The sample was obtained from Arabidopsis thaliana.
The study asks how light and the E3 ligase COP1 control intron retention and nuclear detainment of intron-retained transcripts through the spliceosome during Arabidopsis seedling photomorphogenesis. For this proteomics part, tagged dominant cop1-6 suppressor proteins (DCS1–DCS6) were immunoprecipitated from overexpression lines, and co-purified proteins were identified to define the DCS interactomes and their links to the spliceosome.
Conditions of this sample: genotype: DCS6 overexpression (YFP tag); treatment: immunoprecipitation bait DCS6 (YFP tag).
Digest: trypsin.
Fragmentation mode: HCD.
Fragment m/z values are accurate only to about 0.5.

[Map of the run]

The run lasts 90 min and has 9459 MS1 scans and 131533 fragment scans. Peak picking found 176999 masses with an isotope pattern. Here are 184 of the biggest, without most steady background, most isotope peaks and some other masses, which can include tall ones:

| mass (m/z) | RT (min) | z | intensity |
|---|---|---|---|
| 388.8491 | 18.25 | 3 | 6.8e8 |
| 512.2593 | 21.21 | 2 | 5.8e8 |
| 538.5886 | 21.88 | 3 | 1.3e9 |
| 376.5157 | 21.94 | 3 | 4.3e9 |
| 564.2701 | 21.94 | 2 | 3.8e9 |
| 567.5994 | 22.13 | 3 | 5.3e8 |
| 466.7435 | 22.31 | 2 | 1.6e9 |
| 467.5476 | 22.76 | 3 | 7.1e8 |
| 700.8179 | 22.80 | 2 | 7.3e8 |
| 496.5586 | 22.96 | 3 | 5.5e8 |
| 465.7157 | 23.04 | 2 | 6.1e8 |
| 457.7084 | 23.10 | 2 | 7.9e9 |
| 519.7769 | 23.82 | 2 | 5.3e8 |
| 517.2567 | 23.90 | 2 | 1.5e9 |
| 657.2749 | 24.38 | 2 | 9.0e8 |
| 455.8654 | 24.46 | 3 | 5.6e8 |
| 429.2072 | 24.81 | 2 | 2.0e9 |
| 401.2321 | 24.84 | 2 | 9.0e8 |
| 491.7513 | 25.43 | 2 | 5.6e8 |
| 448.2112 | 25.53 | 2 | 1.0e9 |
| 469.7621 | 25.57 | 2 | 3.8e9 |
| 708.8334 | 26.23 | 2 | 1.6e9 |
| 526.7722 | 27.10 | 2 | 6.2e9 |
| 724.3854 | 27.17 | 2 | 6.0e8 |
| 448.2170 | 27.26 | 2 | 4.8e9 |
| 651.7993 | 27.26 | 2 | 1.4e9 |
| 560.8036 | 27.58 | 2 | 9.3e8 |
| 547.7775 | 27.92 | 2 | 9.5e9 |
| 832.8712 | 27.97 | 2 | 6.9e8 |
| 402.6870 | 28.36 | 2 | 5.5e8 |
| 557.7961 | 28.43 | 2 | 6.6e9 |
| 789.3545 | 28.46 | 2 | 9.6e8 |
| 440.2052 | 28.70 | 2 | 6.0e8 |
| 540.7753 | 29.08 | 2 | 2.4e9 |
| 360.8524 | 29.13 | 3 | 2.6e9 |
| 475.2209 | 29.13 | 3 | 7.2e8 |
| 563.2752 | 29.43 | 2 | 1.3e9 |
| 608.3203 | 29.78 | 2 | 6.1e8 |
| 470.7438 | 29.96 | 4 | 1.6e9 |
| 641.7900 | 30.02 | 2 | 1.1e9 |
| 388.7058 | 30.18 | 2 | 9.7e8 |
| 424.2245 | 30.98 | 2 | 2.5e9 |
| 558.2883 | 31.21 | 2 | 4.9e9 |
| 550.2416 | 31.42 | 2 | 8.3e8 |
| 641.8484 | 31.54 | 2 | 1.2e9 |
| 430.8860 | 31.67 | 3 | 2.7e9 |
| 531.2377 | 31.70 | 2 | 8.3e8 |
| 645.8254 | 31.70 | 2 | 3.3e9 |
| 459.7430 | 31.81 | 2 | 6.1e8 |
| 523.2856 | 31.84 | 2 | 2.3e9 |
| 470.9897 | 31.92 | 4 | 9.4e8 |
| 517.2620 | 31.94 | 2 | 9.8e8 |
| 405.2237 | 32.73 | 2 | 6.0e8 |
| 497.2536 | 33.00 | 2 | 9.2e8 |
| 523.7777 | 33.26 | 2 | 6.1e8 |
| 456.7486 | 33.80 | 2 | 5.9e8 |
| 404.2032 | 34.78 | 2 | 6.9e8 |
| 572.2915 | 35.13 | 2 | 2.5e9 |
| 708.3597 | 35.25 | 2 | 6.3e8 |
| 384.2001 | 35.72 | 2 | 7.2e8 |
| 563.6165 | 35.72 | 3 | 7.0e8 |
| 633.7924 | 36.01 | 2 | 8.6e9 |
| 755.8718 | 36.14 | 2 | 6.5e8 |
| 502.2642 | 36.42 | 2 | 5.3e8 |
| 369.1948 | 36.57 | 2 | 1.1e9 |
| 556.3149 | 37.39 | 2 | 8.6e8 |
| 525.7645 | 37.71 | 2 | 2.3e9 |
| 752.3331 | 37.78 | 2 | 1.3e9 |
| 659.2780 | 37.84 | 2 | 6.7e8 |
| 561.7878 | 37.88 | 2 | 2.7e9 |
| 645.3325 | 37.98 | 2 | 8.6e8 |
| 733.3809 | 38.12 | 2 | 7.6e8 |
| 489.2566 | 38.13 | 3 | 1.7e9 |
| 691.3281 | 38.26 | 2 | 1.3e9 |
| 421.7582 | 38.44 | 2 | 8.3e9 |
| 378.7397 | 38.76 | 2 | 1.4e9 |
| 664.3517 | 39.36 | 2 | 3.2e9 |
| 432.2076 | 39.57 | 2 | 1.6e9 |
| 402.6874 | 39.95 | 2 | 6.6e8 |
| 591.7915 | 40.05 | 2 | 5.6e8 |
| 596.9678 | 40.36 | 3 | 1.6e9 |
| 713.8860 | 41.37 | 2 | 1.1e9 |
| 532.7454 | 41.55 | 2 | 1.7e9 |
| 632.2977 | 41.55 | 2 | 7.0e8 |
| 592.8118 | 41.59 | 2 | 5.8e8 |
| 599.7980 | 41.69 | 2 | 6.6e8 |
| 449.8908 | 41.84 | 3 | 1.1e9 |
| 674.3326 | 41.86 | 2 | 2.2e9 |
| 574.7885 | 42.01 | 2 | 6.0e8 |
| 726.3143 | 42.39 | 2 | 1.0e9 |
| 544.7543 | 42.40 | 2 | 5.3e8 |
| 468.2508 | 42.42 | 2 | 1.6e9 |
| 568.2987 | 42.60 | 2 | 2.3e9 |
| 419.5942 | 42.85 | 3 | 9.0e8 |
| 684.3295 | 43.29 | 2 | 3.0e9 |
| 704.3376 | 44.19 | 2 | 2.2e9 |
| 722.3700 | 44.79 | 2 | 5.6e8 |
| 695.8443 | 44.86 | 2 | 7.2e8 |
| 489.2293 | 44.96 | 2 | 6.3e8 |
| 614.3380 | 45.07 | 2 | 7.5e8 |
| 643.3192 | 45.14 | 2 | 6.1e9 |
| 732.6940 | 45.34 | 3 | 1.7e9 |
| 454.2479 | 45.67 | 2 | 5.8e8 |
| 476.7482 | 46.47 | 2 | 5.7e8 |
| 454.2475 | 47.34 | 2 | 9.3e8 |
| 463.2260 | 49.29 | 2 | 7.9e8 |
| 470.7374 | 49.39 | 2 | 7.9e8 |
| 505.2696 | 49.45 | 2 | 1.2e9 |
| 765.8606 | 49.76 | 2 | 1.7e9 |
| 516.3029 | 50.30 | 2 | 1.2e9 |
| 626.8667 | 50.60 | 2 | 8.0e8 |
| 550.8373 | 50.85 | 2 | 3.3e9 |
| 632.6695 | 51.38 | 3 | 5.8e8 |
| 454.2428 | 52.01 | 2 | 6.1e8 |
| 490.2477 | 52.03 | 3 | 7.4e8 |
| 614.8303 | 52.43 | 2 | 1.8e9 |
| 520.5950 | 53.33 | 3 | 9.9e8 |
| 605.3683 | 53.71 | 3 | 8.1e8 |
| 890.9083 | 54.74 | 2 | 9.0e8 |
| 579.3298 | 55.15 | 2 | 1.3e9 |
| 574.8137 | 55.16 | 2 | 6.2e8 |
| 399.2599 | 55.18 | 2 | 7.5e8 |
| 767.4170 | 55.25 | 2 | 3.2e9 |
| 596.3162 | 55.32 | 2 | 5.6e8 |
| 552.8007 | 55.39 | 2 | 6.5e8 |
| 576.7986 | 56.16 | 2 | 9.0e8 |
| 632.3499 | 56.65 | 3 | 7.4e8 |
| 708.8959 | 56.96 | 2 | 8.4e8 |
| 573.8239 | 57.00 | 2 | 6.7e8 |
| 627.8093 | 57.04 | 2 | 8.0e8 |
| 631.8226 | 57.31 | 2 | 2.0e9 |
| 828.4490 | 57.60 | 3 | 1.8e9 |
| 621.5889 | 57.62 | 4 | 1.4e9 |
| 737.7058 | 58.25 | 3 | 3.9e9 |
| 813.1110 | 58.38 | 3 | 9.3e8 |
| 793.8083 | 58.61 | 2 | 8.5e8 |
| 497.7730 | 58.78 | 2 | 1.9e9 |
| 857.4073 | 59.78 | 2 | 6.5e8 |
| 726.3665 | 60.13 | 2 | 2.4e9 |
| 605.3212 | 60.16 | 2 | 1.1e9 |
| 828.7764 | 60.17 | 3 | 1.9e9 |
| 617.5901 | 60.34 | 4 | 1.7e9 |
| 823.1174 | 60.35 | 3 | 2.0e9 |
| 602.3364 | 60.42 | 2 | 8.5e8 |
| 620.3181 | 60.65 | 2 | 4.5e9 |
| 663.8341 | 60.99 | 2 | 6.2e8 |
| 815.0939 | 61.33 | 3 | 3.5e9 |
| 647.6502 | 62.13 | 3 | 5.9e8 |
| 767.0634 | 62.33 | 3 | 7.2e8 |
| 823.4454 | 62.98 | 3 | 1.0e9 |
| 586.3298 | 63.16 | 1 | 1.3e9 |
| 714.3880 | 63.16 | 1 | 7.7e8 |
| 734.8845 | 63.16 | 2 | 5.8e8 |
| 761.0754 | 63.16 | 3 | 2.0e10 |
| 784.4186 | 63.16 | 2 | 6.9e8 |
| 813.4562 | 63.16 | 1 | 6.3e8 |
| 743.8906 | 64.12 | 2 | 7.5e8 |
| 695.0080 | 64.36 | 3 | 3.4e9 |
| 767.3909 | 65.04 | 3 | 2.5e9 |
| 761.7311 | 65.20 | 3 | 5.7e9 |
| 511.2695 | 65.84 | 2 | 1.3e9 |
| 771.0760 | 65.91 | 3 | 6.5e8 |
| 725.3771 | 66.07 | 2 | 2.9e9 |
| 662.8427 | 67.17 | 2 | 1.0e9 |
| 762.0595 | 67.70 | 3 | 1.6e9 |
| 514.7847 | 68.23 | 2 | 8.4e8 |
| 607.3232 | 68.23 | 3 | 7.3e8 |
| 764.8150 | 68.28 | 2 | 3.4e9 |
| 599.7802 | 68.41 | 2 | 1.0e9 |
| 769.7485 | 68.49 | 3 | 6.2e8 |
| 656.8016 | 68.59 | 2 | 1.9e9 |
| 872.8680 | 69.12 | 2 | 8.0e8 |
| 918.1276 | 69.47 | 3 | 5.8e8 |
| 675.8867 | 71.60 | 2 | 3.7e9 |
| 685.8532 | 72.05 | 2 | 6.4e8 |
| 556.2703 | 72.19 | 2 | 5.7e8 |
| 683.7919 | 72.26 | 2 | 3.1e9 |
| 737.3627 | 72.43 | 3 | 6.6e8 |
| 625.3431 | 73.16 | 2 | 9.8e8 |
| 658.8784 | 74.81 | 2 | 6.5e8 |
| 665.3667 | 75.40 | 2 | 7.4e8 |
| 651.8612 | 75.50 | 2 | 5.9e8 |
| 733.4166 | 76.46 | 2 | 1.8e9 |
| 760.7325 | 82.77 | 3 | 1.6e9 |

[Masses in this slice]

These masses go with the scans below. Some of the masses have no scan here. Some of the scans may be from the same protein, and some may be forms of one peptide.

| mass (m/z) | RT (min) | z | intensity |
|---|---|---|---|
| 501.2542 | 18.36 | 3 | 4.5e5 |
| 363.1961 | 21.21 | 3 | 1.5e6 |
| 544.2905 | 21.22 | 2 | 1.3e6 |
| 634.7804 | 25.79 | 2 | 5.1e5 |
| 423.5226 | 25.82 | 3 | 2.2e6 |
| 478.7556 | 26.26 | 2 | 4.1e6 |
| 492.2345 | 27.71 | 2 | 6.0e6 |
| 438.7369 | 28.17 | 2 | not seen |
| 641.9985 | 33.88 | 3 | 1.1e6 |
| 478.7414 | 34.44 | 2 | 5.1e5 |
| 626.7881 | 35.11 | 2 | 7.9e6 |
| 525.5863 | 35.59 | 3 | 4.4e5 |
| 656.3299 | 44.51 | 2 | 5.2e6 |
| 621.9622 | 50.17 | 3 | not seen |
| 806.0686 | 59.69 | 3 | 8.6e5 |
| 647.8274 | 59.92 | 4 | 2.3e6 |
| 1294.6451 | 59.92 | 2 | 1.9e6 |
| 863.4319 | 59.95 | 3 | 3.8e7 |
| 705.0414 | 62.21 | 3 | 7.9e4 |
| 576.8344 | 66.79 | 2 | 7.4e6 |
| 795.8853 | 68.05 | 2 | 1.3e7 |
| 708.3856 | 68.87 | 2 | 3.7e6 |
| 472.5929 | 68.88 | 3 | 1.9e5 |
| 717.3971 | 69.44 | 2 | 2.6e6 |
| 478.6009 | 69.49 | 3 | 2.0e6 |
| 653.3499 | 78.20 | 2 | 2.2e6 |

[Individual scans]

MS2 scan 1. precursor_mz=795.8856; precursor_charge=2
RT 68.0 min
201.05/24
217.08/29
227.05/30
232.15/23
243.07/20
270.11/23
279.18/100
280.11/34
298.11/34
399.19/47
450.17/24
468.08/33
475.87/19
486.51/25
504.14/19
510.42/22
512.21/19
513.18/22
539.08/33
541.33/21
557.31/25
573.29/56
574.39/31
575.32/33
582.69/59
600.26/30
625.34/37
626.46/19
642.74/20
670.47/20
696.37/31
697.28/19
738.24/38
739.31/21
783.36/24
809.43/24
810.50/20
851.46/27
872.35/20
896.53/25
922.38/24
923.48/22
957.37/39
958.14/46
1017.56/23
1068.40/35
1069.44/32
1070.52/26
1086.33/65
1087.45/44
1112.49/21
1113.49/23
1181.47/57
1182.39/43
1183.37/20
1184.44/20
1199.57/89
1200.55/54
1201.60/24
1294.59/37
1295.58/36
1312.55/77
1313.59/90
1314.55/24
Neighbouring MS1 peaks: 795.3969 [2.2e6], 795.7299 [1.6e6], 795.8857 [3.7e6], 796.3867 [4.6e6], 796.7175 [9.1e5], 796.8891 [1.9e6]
Proposed sequence: EADTSASTGHELLLF, 0.99
Protein: Pyruvate dehydrogenase E1 component subunit beta-2, chloroplastic (PDH-E1 BETA, Q9C6Z3)
What each peak is: y2 = 279.18, b2 = 201.05, b5 = 504.14, b6 = 575.32, b10 = 957.37, b11 = 1086.33, b12 = 1199.57, b12++ = 600.26, b13 = 1312.55, b3-H2O = 298.11, b4-H2O = 399.19, b6-H2O = 557.31, b11-H2O = 1068.40, b12-H2O = 1181.47, b13-H2O = 1294.59, b12-H2O 13C = 1182.39, b12 13C = 1200.55, b13-H2O 13C = 1295.58

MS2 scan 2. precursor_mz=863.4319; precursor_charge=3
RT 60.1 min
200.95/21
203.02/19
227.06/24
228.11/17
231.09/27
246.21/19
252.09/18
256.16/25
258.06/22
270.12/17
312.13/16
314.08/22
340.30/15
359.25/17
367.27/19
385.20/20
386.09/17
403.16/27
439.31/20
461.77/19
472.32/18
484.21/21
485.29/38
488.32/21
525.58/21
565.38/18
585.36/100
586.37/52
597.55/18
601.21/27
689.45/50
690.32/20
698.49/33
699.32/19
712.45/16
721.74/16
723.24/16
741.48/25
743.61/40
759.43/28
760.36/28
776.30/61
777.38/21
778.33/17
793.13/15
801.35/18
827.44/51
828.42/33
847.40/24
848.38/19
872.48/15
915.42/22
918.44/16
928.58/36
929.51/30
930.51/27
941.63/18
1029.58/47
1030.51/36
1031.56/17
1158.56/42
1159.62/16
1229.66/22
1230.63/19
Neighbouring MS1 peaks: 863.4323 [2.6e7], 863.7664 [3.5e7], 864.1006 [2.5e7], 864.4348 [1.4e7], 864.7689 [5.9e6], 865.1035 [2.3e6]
Proposed sequence: ATTEVGEAPATTTEAETTELPEIVK, 0.99
Protein: Protein CURVATURE THYLAKOID 1B, chloroplastic (CURT1B, Q8LCA1)
What each peak is: y2 = 246.21, y3 = 359.25, y4 = 488.32, y5 = 585.36, y6 = 698.49, y7 = 827.44, y8 = 928.58, y9 = 1029.58, y10 = 1158.56, y11 = 1229.66, y17++ = 915.42, b4 = 403.16, b8 = 759.43, b12++ = 565.38, b3-H2O = 256.16, b4-H2O = 385.20, b5-H2O = 484.21, b18-H2O++ = 872.48, y6 13C = 699.32, y7 13C = 828.42, y9 13C = 1030.51, y10 13C = 1159.62

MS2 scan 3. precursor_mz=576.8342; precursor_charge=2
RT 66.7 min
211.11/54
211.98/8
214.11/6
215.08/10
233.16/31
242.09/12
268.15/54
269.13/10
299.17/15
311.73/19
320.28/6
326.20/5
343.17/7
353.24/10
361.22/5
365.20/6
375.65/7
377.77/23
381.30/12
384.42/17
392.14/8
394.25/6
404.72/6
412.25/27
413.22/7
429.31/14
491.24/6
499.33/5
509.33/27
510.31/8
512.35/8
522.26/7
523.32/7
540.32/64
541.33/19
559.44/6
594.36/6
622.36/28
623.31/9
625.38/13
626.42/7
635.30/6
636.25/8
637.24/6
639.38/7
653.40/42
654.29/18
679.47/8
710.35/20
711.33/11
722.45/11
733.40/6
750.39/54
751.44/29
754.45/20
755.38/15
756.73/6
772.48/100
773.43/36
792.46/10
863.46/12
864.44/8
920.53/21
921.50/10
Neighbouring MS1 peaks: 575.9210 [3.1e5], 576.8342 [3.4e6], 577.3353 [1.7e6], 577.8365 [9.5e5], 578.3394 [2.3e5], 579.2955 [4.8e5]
Proposed sequence: AVPIPGSGLQLT, 0.99
Protein: Chloroplast stem-loop binding protein of 41 kDa a, chloroplastic (CSP41A, Q9LYA9)
What each peak is: y2 = 233.16, y3 = 361.22, y8 = 772.48, b3 = 268.15, b4 = 381.30, b7 = 622.36, b8 = 679.47, b9 = 792.46, b10 = 920.53, y3-H2O = 343.17, y8-H2O = 754.45, a4 = 353.24, a7 = 594.36, b7 13C = 623.31, y8 13C = 773.43, b10 13C = 921.50

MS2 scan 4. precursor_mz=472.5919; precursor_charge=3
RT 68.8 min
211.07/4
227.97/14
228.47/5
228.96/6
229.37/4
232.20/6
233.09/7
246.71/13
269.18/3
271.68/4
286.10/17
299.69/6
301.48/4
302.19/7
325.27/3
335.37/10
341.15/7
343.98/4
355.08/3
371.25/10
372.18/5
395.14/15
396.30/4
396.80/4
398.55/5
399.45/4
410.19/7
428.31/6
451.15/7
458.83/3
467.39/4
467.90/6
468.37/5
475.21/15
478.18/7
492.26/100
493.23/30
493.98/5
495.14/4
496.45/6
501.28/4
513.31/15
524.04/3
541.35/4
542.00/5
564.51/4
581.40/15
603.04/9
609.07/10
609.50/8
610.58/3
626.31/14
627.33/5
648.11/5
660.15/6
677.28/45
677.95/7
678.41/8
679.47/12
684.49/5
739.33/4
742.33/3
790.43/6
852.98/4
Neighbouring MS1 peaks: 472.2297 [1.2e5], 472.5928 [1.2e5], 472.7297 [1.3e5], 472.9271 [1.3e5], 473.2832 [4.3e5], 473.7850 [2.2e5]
Proposed sequence: LNLGDLIGQPYGR, 0.99
Protein: Putative transferase At1g60990, chloroplastic (At1g60990, Q681Y3)
What each peak is: y3 = 395.14, y4 = 492.26, y4++ = 246.71, y6 = 677.28, y7 = 790.43, b2 = 227.97, b3 = 341.15, b5 = 513.31, b6 = 626.31, b7 = 739.33, y4-NH3 = 475.21, b2-NH3 = 211.07, y3 13C = 396.30, y4 13C = 493.23, b6 13C = 627.33

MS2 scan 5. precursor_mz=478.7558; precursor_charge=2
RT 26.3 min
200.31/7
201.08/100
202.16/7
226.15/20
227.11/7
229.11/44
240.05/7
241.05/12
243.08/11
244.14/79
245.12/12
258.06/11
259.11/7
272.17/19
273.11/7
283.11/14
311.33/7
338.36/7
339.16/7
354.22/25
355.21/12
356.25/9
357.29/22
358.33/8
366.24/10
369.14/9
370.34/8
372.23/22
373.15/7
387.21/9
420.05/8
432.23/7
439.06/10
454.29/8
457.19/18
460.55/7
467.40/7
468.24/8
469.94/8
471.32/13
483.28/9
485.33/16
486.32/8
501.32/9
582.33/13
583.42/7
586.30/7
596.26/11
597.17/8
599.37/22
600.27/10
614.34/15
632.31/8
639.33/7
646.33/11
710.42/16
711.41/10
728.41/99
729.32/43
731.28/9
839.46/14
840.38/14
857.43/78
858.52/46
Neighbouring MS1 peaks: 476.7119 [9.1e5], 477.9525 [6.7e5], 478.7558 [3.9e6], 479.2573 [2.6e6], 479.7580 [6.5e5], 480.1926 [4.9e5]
Proposed sequence: VEEQNLPK, 0.99
Protein: Mevalonate kinase (At5g27450, P46086)
What each peak is: y2 = 244.14, y3 = 357.29, y4 = 471.32, y5 = 599.37, y6 = 728.41, y7 = 857.43, b2 = 229.11, y2-H2O = 226.15, y4-NH3 = 454.29, y6-H2O = 710.42, y7-H2O = 839.46, b4-H2O = 468.24, a2 = 201.08, y5-NH3 or b5-H2O = 582.33, parent-H2O++ = 469.94, y6 13C = 729.32, y7 13C = 858.52

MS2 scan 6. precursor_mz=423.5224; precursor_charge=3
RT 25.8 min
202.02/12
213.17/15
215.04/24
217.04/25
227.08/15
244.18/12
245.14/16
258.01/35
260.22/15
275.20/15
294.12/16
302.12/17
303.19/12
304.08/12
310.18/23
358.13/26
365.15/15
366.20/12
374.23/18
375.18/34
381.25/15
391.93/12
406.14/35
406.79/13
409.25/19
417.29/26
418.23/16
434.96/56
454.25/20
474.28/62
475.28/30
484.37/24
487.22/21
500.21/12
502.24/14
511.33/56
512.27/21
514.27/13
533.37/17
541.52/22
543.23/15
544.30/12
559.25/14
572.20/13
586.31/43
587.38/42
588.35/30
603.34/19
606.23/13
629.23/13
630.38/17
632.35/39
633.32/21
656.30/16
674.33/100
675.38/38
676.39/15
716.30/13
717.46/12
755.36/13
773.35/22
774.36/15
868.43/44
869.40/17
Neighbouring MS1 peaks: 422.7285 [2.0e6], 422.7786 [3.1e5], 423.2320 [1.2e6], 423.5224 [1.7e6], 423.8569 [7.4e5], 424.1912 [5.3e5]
Proposed sequence: GEDVGHYGGSYK, 0.99
Protein: Pyruvate dehydrogenase E1 component subunit beta-2, chloroplastic (PDH-E1 BETA, Q9C6Z3) (or a close relative)
What each peak is: y2 = 310.18, y4 = 454.25, y5 = 511.33, y6 = 674.33, y7++ = 406.14, y8 = 868.43, y8++ = 434.96, y9++ = 484.37, y11++ = 606.23, b3 = 302.12, y5 13C = 512.27, y6 13C = 675.38, y8 13C = 869.40

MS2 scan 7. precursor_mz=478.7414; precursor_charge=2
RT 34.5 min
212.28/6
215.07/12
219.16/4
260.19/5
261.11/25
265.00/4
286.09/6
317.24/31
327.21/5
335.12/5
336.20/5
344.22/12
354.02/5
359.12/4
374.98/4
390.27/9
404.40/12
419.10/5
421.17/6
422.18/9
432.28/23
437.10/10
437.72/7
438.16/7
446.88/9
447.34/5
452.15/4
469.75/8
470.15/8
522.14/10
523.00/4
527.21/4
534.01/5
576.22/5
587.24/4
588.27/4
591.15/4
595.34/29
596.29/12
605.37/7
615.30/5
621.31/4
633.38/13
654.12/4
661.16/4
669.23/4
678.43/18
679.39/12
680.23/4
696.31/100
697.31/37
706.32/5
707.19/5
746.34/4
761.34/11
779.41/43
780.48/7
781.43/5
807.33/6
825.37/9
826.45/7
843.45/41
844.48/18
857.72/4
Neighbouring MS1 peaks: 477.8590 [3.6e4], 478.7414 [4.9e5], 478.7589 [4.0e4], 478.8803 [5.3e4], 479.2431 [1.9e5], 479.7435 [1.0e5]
Proposed sequence: LM[Oxidation]TYDGIK, 0.99
Protein: Putative transferase At1g60990, chloroplastic (At1g60990, Q681Y3)
What each peak is: y2 = 260.19, y3 = 317.24, y4 = 432.28, y5 = 595.34, y6 = 696.31, y7 = 843.45, y7++ = 422.18, b2 = 261.11, y6-H2O = 678.43, y7-H2O = 825.37, b3-H2O = 344.22, y5 13C = 596.29, y7 13C = 844.48

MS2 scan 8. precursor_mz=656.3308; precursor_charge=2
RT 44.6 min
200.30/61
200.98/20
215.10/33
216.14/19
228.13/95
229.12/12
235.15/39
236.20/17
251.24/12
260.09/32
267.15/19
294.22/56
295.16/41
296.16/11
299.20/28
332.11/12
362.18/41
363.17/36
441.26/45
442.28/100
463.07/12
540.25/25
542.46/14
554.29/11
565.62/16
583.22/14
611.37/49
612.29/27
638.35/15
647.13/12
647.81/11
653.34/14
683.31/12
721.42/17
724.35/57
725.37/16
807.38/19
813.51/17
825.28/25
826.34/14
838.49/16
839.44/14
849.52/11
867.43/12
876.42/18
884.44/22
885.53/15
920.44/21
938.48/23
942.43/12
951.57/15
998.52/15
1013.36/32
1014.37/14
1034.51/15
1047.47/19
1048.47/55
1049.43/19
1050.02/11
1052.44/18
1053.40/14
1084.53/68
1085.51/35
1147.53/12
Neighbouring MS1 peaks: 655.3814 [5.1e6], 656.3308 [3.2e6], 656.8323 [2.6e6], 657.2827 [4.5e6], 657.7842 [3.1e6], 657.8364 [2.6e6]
Proposed sequence: NIAAESDHITLQ, 0.99
Protein: Ribose-phosphate pyrophosphokinase 4 (PRS4, Q680A5)
What each peak is: y2 = 260.09, y5 = 611.37, y7 = 813.51, y8 = 942.43, y9 = 1013.36, y10 = 1084.53, b2 = 228.13, b3 = 299.20, b8 = 838.49, b9 = 951.57, b10 = 1052.44, b7-H2O = 683.31, b10-H2O = 1034.51, b11-H2O = 1147.53, y9 13C = 1014.37, b10 13C = 1053.40, y10 13C = 1085.51

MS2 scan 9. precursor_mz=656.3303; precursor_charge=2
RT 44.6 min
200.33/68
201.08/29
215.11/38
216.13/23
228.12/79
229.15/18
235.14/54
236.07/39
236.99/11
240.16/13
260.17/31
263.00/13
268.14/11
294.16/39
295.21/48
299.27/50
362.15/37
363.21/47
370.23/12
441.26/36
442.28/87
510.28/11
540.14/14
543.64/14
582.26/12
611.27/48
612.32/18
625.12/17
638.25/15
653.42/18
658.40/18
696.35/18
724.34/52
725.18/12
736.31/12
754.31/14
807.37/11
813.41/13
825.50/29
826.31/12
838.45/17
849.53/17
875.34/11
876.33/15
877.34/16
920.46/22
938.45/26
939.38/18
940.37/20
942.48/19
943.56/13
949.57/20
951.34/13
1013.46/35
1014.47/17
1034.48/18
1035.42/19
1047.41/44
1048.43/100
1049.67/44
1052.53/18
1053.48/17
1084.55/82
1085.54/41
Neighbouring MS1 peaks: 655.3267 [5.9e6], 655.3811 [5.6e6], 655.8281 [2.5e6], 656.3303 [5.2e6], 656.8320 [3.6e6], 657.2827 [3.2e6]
The same precursor as scan 8 and at about the same time. Recurring here: scan 8's b9, b10, y2, y5, y7, y8, y9 and y10.
Proposed sequence: NIAAESDHITLQ, 0.99
Protein: Ribose-phosphate pyrophosphokinase 4 (PRS4, Q680A5)
What each peak is: y2 = 260.17, y5 = 611.27, y7 = 813.41, y8 = 942.48, y9 = 1013.46, y10 = 1084.55, b2 = 228.12, b3 = 299.27, b4 = 370.23, b8 = 838.45, b9 = 951.34, b10 = 1052.53, b10-H2O = 1034.48, b10-NH3 = 1035.42, y5 13C = 612.32, y8 13C = 943.56, y9 13C = 1014.47, y10 13C = 1085.54

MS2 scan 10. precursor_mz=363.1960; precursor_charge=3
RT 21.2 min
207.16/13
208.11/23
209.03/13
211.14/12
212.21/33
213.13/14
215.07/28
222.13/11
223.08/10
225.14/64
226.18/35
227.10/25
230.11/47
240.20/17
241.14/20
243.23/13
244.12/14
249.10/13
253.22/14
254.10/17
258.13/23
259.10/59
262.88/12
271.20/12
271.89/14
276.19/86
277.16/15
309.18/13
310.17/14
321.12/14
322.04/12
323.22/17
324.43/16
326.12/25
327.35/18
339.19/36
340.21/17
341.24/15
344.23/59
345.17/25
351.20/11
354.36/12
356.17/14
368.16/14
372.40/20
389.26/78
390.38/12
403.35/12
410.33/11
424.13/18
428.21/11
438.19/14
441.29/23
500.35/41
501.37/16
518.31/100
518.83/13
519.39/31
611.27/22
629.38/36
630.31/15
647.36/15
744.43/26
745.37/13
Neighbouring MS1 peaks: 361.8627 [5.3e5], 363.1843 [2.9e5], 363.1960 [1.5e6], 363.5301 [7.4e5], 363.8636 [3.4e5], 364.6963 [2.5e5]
Proposed sequence: TKNPEEITR, 0.99
Protein: Bifunctional protein FolD 4, chloroplastic (FOLD4, O65271)
What each peak is: y2 = 276.19, y3 = 389.26, y4 = 518.31, y5 = 647.36, y6 = 744.43, b2 = 230.11, b3 = 344.23, b4 = 441.29, y2-H2O = 258.13, b2-H2O or b4-H2O++ = 212.21, y3 13C = 390.38, y6 13C = 745.37

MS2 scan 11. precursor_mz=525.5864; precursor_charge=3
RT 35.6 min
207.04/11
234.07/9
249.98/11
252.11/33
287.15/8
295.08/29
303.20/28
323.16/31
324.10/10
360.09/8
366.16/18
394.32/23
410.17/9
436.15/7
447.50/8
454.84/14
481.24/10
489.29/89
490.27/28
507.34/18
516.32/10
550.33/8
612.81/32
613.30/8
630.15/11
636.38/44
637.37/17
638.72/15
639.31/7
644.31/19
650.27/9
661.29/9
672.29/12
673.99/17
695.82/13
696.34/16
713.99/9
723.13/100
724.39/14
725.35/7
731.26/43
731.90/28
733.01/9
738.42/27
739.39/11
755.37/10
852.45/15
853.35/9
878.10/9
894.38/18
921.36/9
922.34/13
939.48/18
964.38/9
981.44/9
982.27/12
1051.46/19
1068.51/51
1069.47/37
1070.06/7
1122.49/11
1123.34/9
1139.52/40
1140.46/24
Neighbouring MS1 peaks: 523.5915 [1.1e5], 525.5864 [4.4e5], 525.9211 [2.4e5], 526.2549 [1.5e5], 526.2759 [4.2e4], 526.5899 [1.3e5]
Proposed sequence: IAGGHASSGNSFWQR, 0.99
Protein: Endoplasmic reticulum oxidoreductin-2 (AERO2, Q7X9I4)
What each peak is: y2 = 303.20, y3 = 489.29, y4 = 636.38, y7 = 894.38, y8 = 981.44, y9 = 1068.51, y10 = 1139.52, y11++ = 638.72, y13++ = 695.82, y14++ = 731.26, b5 = 436.15, b6 = 507.34, b9 = 738.42, b10 = 852.45, b11 = 939.48, y9-NH3 = 1051.46, y10-NH3 = 1122.49, y3 13C = 490.27, y4 13C = 637.37, b9 13C = 739.39, b10 13C = 853.35, y9 13C = 1069.47, y10-NH3 13C = 1123.34, y10 13C = 1140.46

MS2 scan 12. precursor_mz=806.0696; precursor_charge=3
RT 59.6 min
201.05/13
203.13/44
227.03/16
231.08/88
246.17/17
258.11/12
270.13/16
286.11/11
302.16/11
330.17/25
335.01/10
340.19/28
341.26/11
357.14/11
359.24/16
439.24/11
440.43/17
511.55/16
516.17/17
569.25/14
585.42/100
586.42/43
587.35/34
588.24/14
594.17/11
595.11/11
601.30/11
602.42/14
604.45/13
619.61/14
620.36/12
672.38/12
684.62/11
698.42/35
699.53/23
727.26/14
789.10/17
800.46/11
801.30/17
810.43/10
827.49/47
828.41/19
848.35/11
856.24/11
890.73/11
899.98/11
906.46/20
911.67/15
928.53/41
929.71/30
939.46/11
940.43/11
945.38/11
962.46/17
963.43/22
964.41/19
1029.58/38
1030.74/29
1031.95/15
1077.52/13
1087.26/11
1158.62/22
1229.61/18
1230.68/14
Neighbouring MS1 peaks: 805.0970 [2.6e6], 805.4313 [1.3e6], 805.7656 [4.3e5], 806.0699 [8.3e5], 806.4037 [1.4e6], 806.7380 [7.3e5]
Relative to scan 2, this peptide measures about 172.09 Da lighter. Recurring here: that scan's y3, y5, y6, y7, y8, y9, y10 and y11. Moved by the same mass: that scan's b4 to 231.08 (b2 here).
Proposed sequence: TEVGEAPATTTEAETTELPEIVK, 0.99
Protein: Protein CURVATURE THYLAKOID 1B, chloroplastic (CURT1B, Q8LCA1)
What each peak is: y2 = 246.17, y3 = 359.24, y5 = 585.42, y6 = 698.42, y7 = 827.49, y8 = 928.53, y9 = 1029.58, y10 = 1158.62, y11 = 1229.61, b2 = 231.08, b3 = 330.17, b5 = 516.17, b12++ = 594.17, y7-NH3 = 810.43, b6-H2O = 569.25, b10-H2O = 939.46, a2 = 203.13, a3 = 302.16, y5 13C = 586.42, y8 13C = 929.71, y9 13C = 1030.74, y11 13C = 1230.68

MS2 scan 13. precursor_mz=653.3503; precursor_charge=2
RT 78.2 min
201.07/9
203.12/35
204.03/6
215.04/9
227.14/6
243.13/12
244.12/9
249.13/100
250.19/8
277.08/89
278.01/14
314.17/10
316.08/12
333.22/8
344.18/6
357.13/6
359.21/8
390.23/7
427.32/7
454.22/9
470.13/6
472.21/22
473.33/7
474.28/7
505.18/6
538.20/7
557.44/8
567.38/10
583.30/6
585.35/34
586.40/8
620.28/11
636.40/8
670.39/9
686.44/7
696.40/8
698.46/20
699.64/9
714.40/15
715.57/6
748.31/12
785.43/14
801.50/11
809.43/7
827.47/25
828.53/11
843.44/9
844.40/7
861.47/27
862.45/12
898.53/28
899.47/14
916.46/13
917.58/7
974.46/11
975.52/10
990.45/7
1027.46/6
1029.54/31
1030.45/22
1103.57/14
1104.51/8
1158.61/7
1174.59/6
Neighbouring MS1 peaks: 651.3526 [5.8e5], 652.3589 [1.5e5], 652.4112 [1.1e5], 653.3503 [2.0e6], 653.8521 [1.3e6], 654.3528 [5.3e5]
Proposed sequence: FELDDKILEAL, 0.99
Protein: Chloroplast stem-loop binding protein of 41 kDa a, chloroplastic (CSP41A, Q9LYA9)
What each peak is: y2 = 203.12, y6 = 686.44, y7 = 801.50, y8 = 916.46, y9 = 1029.54, y10 = 1158.61, b2 = 277.08, b3 = 390.23, b4 = 505.18, b5 = 620.28, b6 = 748.31, b7 = 861.47, b8 = 974.46, b9 = 1103.57, b10 = 1174.59, y3-H2O = 314.17, y4-H2O = 427.32, y8-H2O = 898.53, b7-H2O = 843.44, a2 = 249.13, b7 13C = 862.45, y8 13C = 917.58, y9 13C = 1030.45, b9 13C = 1104.51

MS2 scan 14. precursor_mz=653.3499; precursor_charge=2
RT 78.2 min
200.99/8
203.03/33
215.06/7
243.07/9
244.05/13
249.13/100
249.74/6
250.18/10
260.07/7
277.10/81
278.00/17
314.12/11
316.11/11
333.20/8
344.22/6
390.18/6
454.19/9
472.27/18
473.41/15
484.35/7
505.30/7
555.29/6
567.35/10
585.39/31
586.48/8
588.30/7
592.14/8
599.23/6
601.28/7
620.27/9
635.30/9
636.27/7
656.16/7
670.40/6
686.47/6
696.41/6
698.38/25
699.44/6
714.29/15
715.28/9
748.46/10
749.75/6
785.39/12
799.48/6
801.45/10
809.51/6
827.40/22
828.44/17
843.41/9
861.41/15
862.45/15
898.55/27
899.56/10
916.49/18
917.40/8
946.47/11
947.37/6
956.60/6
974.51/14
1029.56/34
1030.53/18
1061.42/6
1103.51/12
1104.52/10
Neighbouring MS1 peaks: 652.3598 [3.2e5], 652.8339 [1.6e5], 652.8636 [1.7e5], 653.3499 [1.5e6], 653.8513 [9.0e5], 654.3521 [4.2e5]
Same precursor as scan 13 and at about the same time. Recurring here: scan 13's b7, b8, b9, y2, y6, y7, y8 and y9.
Proposed sequence: FELDDKILEAL, 0.99
Protein: Chloroplast stem-loop binding protein of 41 kDa a, chloroplastic (CSP41A, Q9LYA9)
What each peak is: y2 = 203.03, y6 = 686.47, y7 = 801.45, y8 = 916.49, y9 = 1029.56, b2 = 277.10, b3 = 390.18, b4 = 505.30, b5 = 620.27, b6 = 748.46, b7 = 861.41, b8 = 974.51, b9 = 1103.51, y3-H2O = 314.12, b2-NH3 = 260.07, b7-H2O = 843.41, b8-H2O = 956.60, a2 = 249.13, a8 = 946.47, y8 13C = 917.40, y9 13C = 1030.53, b9 13C = 1104.52

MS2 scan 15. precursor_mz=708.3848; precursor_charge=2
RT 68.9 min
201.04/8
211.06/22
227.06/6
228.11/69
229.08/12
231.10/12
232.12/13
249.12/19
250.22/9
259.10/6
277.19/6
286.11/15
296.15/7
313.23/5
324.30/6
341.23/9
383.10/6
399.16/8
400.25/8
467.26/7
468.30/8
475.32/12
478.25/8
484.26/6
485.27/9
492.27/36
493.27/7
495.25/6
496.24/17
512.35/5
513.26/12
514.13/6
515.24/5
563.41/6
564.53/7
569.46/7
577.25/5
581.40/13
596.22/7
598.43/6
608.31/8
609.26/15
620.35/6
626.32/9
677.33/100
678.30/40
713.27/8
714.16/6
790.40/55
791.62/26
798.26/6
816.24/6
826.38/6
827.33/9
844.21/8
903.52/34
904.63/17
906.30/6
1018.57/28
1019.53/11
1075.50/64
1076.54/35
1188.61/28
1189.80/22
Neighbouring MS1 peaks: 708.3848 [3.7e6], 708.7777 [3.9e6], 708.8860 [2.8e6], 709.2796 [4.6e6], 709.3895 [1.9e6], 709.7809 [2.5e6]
The same neutral mass as scan 4, in a different charge state and at about the same time. The peaks in common include scan 4's b2, b3, b5, b6, y4, y6 and y7.
Proposed sequence: LNLGDLIGQPYGR, 0.99
Protein: Putative transferase At1g60990, chloroplastic (At1g60990, Q681Y3)
What each peak is: y2 = 232.12, y4 = 492.27, y5 = 620.35, y6 = 677.33, y7 = 790.40, y8 = 903.52, y9 = 1018.57, y10 = 1075.50, y11 = 1188.61, b2 = 228.11, b3 = 341.23, b5 = 513.26, b6 = 626.32, y4-NH3 = 475.32, b2-NH3 = 211.06, b3-NH3 = 324.30, b5-H2O = 495.25, b5-NH3 = 496.24, b6-H2O = 608.31, b6-NH3 = 609.26, a3 = 313.23, a5 = 485.27, a6 = 598.43, y4 13C = 493.27, y6 13C = 678.30, y8 13C = 904.63, y9 13C = 1019.53, y10 13C = 1076.54, y11 13C = 1189.80

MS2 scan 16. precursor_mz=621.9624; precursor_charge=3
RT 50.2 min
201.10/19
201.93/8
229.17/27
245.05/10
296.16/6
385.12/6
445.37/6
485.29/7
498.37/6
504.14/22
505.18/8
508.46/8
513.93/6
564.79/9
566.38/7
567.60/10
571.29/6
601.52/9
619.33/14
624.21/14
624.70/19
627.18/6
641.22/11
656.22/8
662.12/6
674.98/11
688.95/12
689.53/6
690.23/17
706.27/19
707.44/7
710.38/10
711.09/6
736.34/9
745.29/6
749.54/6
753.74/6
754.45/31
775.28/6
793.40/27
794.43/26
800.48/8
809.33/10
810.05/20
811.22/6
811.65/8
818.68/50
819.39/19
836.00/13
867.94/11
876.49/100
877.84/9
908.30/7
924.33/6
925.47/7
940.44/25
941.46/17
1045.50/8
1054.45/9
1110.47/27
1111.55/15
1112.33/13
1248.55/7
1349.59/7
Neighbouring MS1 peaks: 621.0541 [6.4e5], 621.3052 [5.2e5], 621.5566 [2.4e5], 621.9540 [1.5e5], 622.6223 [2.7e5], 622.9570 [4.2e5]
Proposed sequence: LDESATHGLFSSDSIER, 0.99
Protein: Alanine aminotransferase 1, mitochondrial (ALAAT1, F4I7I0)
What each peak is: y4 = 504.14, y5 = 619.33, y6 = 706.27, y7 = 793.40, y8 = 940.44, y10 = 1110.47, y11++ = 624.70, y12++ = 674.98, y13++ = 710.38, y14++ = 753.74, y15++ = 818.68, b2 = 229.17, b4 = 445.37, b7 = 754.45, b9 = 924.33, y7-H2O = 775.28, b5-H2O = 498.37, b7-H2O = 736.34, a2 = 201.10, y4 13C = 505.18, y6 13C = 707.44, y8 13C = 941.46, y10 13C = 1111.55

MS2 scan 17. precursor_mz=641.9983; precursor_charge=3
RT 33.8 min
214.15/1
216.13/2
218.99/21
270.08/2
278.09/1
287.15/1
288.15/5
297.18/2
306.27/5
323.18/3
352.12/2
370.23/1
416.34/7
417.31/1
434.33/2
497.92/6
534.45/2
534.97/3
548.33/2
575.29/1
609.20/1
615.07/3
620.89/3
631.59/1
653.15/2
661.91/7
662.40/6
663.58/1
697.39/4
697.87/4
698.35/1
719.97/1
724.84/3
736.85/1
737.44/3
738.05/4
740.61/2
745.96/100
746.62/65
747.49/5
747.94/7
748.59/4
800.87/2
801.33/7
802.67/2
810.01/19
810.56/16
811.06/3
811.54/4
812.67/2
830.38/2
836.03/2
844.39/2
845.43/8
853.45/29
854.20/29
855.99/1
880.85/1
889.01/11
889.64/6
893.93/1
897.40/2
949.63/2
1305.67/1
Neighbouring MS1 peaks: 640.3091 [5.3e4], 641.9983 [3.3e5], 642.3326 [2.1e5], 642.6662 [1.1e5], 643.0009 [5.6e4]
Proposed sequence: M[Oxidation]ASQPAGNNARPPTVQIR, 0.99
Protein: Ras-related protein RABD2a (RABD2A, P28188)
What each peak is: y3 = 416.34, y7 = 810.56, y12++ = 661.91, y13++ = 697.39, y14++ = 745.96, y16++ = 853.45, y17++ = 889.01, b2 = 218.99, b3 = 306.27, b4 = 434.33, y16-NH3++ = 845.43, y15++ or b16-H2O++ = 810.01, y3 13C = 417.31

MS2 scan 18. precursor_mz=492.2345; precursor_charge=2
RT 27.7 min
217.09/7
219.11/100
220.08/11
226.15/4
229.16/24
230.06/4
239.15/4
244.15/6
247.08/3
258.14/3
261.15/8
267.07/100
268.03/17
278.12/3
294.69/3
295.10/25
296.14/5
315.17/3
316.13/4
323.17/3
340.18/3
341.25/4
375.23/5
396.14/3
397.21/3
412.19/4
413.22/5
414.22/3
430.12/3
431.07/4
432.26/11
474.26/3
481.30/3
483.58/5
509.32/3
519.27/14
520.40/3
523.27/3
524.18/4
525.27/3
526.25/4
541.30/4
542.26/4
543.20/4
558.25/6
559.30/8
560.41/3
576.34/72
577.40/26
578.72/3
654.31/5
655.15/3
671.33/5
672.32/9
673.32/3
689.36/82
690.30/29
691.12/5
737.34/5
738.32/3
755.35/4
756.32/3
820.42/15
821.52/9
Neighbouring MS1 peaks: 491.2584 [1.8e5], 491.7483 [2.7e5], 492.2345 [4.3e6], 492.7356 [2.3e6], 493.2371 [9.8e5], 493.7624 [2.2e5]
Proposed sequence: YMIGSGNNK, 0.99
Protein: Chloroplast stem-loop binding protein of 41 kDa a, chloroplastic (CSP41A, Q9LYA9)
What each peak is: y2 = 261.15, y3 = 375.23, y4 = 432.26, y5 = 519.27, y6 = 576.34, y7 = 689.36, y8 = 820.42, b2 = 295.10, y2-NH3 = 244.15, y6-H2O = 558.25, y6-NH3 = 559.30, y7-H2O = 671.33, y7-NH3 = 672.32, a2 = 267.07, y5 13C = 520.40, y6-NH3 13C = 560.41, y6 13C = 577.40, y7-NH3 13C = 673.32, y7 13C = 690.30, y8 13C = 821.52

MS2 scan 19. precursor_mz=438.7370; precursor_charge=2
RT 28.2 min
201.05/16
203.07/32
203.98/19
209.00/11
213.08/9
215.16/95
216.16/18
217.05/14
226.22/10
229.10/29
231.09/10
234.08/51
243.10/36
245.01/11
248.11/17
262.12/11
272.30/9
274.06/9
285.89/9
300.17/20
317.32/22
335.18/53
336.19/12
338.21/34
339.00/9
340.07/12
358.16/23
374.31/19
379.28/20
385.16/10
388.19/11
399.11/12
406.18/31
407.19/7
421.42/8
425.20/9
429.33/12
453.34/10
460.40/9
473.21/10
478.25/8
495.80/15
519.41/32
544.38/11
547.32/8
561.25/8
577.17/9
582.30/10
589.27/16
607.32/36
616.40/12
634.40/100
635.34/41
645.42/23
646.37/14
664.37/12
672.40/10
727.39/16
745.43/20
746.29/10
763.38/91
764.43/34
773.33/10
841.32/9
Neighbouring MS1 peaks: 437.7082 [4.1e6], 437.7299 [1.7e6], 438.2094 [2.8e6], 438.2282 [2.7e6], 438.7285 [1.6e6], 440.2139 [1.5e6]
Proposed sequence: LEDLATSK, 0.99
Protein: Serine/threonine protein phosphatase 2A 59 kDa regulatory subunit B' zeta isoform (B'ZETA, Q9LVE2)
What each peak is: y2 = 234.08, y3 = 335.18, y4 = 406.18, y5 = 519.41, y6 = 634.40, y7 = 763.38, b2 = 243.10, b3 = 358.16, y4-H2O = 388.19, b3-H2O = 340.07, a2 = 215.16, y4 13C = 407.19, y6 13C = 635.34, y7 13C = 764.43

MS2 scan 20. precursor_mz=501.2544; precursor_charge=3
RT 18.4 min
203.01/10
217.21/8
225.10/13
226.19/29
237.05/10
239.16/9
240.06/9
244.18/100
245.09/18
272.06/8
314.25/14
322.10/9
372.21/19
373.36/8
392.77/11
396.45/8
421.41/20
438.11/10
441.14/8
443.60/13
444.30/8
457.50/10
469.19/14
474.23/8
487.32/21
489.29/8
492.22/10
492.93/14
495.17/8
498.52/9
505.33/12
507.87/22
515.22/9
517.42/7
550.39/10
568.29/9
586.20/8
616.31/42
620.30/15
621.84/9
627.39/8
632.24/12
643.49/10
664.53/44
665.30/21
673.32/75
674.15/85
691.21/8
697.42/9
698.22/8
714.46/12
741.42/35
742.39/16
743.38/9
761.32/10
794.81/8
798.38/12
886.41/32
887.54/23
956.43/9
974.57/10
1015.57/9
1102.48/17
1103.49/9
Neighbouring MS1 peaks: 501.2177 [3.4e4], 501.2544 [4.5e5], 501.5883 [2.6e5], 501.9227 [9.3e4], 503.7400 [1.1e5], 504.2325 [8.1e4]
Proposed sequence: GVDSEKGDENVKPK, 0.98
Protein: RNI-like superfamily protein (MFC19.17, Q9FHI6)
What each peak is: y2 = 244.18, y3 = 372.21, y6 = 714.46, y8 = 886.41, b3 = 272.06, b6 = 616.31, y2-H2O = 226.19, y6-NH3 = 697.42, y12-H2O++ = 664.53, b7 or y12++ = 673.32, parent-H2O+++ = 495.17, y8 13C = 887.54

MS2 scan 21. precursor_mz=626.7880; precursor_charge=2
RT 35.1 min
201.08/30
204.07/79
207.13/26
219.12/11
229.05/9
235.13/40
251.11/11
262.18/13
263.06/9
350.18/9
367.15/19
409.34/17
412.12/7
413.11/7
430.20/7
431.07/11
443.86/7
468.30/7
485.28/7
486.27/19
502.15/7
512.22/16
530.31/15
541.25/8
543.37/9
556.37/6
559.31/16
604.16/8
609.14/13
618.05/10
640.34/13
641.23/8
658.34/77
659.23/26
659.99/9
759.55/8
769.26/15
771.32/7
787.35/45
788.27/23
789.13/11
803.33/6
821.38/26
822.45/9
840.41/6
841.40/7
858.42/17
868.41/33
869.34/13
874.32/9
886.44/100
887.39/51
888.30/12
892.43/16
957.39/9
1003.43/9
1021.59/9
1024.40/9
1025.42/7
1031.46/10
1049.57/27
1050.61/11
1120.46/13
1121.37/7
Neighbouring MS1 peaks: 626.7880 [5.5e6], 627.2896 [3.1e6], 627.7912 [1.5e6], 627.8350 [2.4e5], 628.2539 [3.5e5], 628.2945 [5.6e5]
Proposed sequence: DLKEGDEVYAN, 0.99
Protein: NADPH-dependent alkenal/one oxidoreductase, chloroplastic (AOR, Q9ZUC1)
What each peak is: y2 = 204.07, y3 = 367.15, y9 = 1024.40, b2 = 229.05, b4 = 486.27, b5 = 543.37, b6 = 658.34, b7 = 787.35, b8 = 886.44, b8++ = 443.86, b9 = 1049.57, b10 = 1120.46, y3-NH3 = 350.18, b4-H2O = 468.30, b6-H2O = 640.34, b7-H2O = 769.26, b8-H2O = 868.41, b9-H2O = 1031.46, a2 = 201.08, a8 = 858.42, parent-H2O++ = 618.05, b6 13C = 659.23, b7 13C = 788.27, b8-H2O 13C = 869.34, b8 13C = 887.39, y9 13C = 1025.42, b9 13C = 1050.61, b10 13C = 1121.37

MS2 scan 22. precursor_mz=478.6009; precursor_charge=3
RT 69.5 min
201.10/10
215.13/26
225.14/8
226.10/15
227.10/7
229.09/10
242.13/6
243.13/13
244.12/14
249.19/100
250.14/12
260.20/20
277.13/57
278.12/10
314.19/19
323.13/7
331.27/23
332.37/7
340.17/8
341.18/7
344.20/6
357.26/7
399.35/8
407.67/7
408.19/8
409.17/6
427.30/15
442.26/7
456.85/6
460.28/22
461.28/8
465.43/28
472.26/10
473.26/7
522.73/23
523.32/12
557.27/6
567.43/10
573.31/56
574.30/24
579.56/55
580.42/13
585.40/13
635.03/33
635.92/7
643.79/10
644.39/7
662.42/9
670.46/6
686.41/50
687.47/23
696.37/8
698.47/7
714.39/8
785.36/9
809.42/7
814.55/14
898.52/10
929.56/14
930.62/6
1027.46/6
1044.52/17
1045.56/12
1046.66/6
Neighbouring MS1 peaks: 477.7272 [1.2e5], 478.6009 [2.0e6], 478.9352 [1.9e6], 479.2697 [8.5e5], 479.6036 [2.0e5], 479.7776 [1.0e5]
Relative to scan 13, this peptide measures about 128.09 Da heavier. Shared peaks include scan 13's b2. Moved by the same mass: scan 13's y2 to 331.27 (y3 here), y6 to 814.55 (y7 here), y7 to 929.56 (y8 here), y8 to 1044.52 (y9 here).
Proposed sequence: FELDDKILEALK, 0.99
Protein: Chloroplast stem-loop binding protein of 41 kDa a, chloroplastic (CSP41A, Q9LYA9)
What each peak is: y2 = 260.20, y3 = 331.27, y4 = 460.28, y5 = 573.31, y6 = 686.41, y6++ = 344.20, y7 = 814.55, y8 = 929.56, y8++ = 465.43, y9 = 1044.52, y9++ = 522.73, y10++ = 579.56, y11++ = 643.79, b2 = 277.13, y2-H2O = 242.13, y2-NH3 = 243.13, y3-NH3 = 314.19, y4-H2O = 442.26, y11-H2O++ = 635.03, a2 = 249.19, y4 13C = 461.28, y5 13C = 574.30, y6 13C = 687.47, y8 13C = 930.62, y9 13C = 1045.56

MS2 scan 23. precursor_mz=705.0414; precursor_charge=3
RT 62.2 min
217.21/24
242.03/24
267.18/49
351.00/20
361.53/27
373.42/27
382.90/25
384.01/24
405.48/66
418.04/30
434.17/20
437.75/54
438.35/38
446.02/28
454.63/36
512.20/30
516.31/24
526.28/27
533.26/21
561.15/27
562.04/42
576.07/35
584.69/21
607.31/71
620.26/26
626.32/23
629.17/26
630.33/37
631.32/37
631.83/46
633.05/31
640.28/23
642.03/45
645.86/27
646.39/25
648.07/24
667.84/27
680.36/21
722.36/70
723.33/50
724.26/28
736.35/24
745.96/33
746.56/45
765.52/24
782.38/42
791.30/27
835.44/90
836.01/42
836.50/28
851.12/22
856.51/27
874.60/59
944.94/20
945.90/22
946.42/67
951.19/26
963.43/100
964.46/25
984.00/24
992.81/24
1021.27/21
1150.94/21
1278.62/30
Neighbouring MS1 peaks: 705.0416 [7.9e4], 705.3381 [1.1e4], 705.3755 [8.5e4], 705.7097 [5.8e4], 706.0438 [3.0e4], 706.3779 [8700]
Proposed sequence: KPVAHLIDFEQLDTTVMR, 0.99
Protein: Putative ATP-dependent RNA helicase (At2g28600, Q8RWX0)
What each peak is: y3 = 405.48, y5 = 607.31, y6 = 722.36, y7 = 835.44, y8 = 963.43, y10++ = 620.26, y13++ = 791.30, y16++ = 944.94, y16+++ = 630.33, b5 = 533.26, b5++ = 267.18, b6 = 646.39, b8 = 874.60, b8++ = 437.75, b10++ = 576.07, b11 = 1278.62, b11++ = 640.28, b5-NH3 = 516.31, b8-H2O = 856.51, y8 13C = 964.46

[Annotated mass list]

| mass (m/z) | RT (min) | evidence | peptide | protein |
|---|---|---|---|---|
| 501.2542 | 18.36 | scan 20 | GVDSEKGDENVKPK | MFC19.17 |
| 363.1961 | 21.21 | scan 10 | TKNPEEITR | FOLD4 |
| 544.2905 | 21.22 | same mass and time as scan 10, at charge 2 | TKNPEEITR | FOLD4 |
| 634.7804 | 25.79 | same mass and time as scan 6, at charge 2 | GEDVGHYGGSYK | PDH-E1 BETA (or a close relative) |
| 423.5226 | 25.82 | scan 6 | GEDVGHYGGSYK | PDH-E1 BETA (or a close relative) |
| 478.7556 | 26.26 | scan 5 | VEEQNLPK | At5g27450 |
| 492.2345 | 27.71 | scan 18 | YMIGSGNNK | CSP41A |
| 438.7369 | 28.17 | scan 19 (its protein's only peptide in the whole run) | LEDLATSK | B'ZETA (rests on one peptide) |
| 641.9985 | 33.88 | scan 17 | M[Oxidation]ASQPAGNNARPPTVQIR | RABD2A |
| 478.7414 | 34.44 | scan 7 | LM[Oxidation]TYDGIK | At1g60990 |
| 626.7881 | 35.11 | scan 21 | DLKEGDEVYAN | AOR |
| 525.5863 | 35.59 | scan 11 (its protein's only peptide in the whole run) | IAGGHASSGNSFWQR | AERO2 (rests on one peptide) |
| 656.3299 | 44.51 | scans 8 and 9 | NIAAESDHITLQ | PRS4 |
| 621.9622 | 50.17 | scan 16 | LDESATHGLFSSDSIER | ALAAT1 |
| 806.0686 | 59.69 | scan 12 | TEVGEAPATTTEAETTELPEIVK | CURT1B |
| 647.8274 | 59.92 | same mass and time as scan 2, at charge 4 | ATTEVGEAPATTTEAETTELPEIVK | CURT1B |
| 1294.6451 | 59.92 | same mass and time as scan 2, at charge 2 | ATTEVGEAPATTTEAETTELPEIVK | CURT1B |
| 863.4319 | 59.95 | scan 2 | ATTEVGEAPATTTEAETTELPEIVK | CURT1B |
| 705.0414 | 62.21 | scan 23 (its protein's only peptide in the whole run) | KPVAHLIDFEQLDTTVMR | Putative ATP-dependent RNA helicase (Q8RWX0) (rests on one peptide) |
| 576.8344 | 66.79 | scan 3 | AVPIPGSGLQLT | CSP41A |
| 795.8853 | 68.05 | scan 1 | EADTSASTGHELLLF | PDH-E1 BETA |
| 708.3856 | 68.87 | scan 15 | LNLGDLIGQPYGR | At1g60990 |
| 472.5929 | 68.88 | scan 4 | LNLGDLIGQPYGR | At1g60990 |
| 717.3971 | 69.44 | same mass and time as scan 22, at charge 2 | FELDDKILEALK | CSP41A |
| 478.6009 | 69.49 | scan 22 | FELDDKILEALK | CSP41A |
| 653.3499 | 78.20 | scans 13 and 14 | FELDDKILEAL | CSP41A |

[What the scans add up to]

- Scans 1 and 6: 2 peptides of Pyruvate dehydrogenase E1 component subunit beta-2, chloroplastic (PDH-E1 BETA, Q9C6Z3). These scans cover residues 75-89 and 110-121 of its 406 residues. 1 of the peptides could also come from a close relative.
- Scans 2 and 12: 2 peptides of Protein CURVATURE THYLAKOID 1B, chloroplastic (CURT1B, Q8LCA1). These scans cover residues 64-88 of its 174 residues.
- Scans 3, 13, 14, 18 and 22: 4 peptides of Chloroplast stem-loop binding protein of 41 kDa a, chloroplastic (CSP41A, Q9LYA9). These scans cover residues 237-245, 260-271 and 390-401 of its 406 residues.
- Scans 4, 7 and 15: 2 peptides of Putative transferase At1g60990, chloroplastic (At1g60990, Q681Y3). These scans cover residues 228-240 and 340-347 of its 432 residues.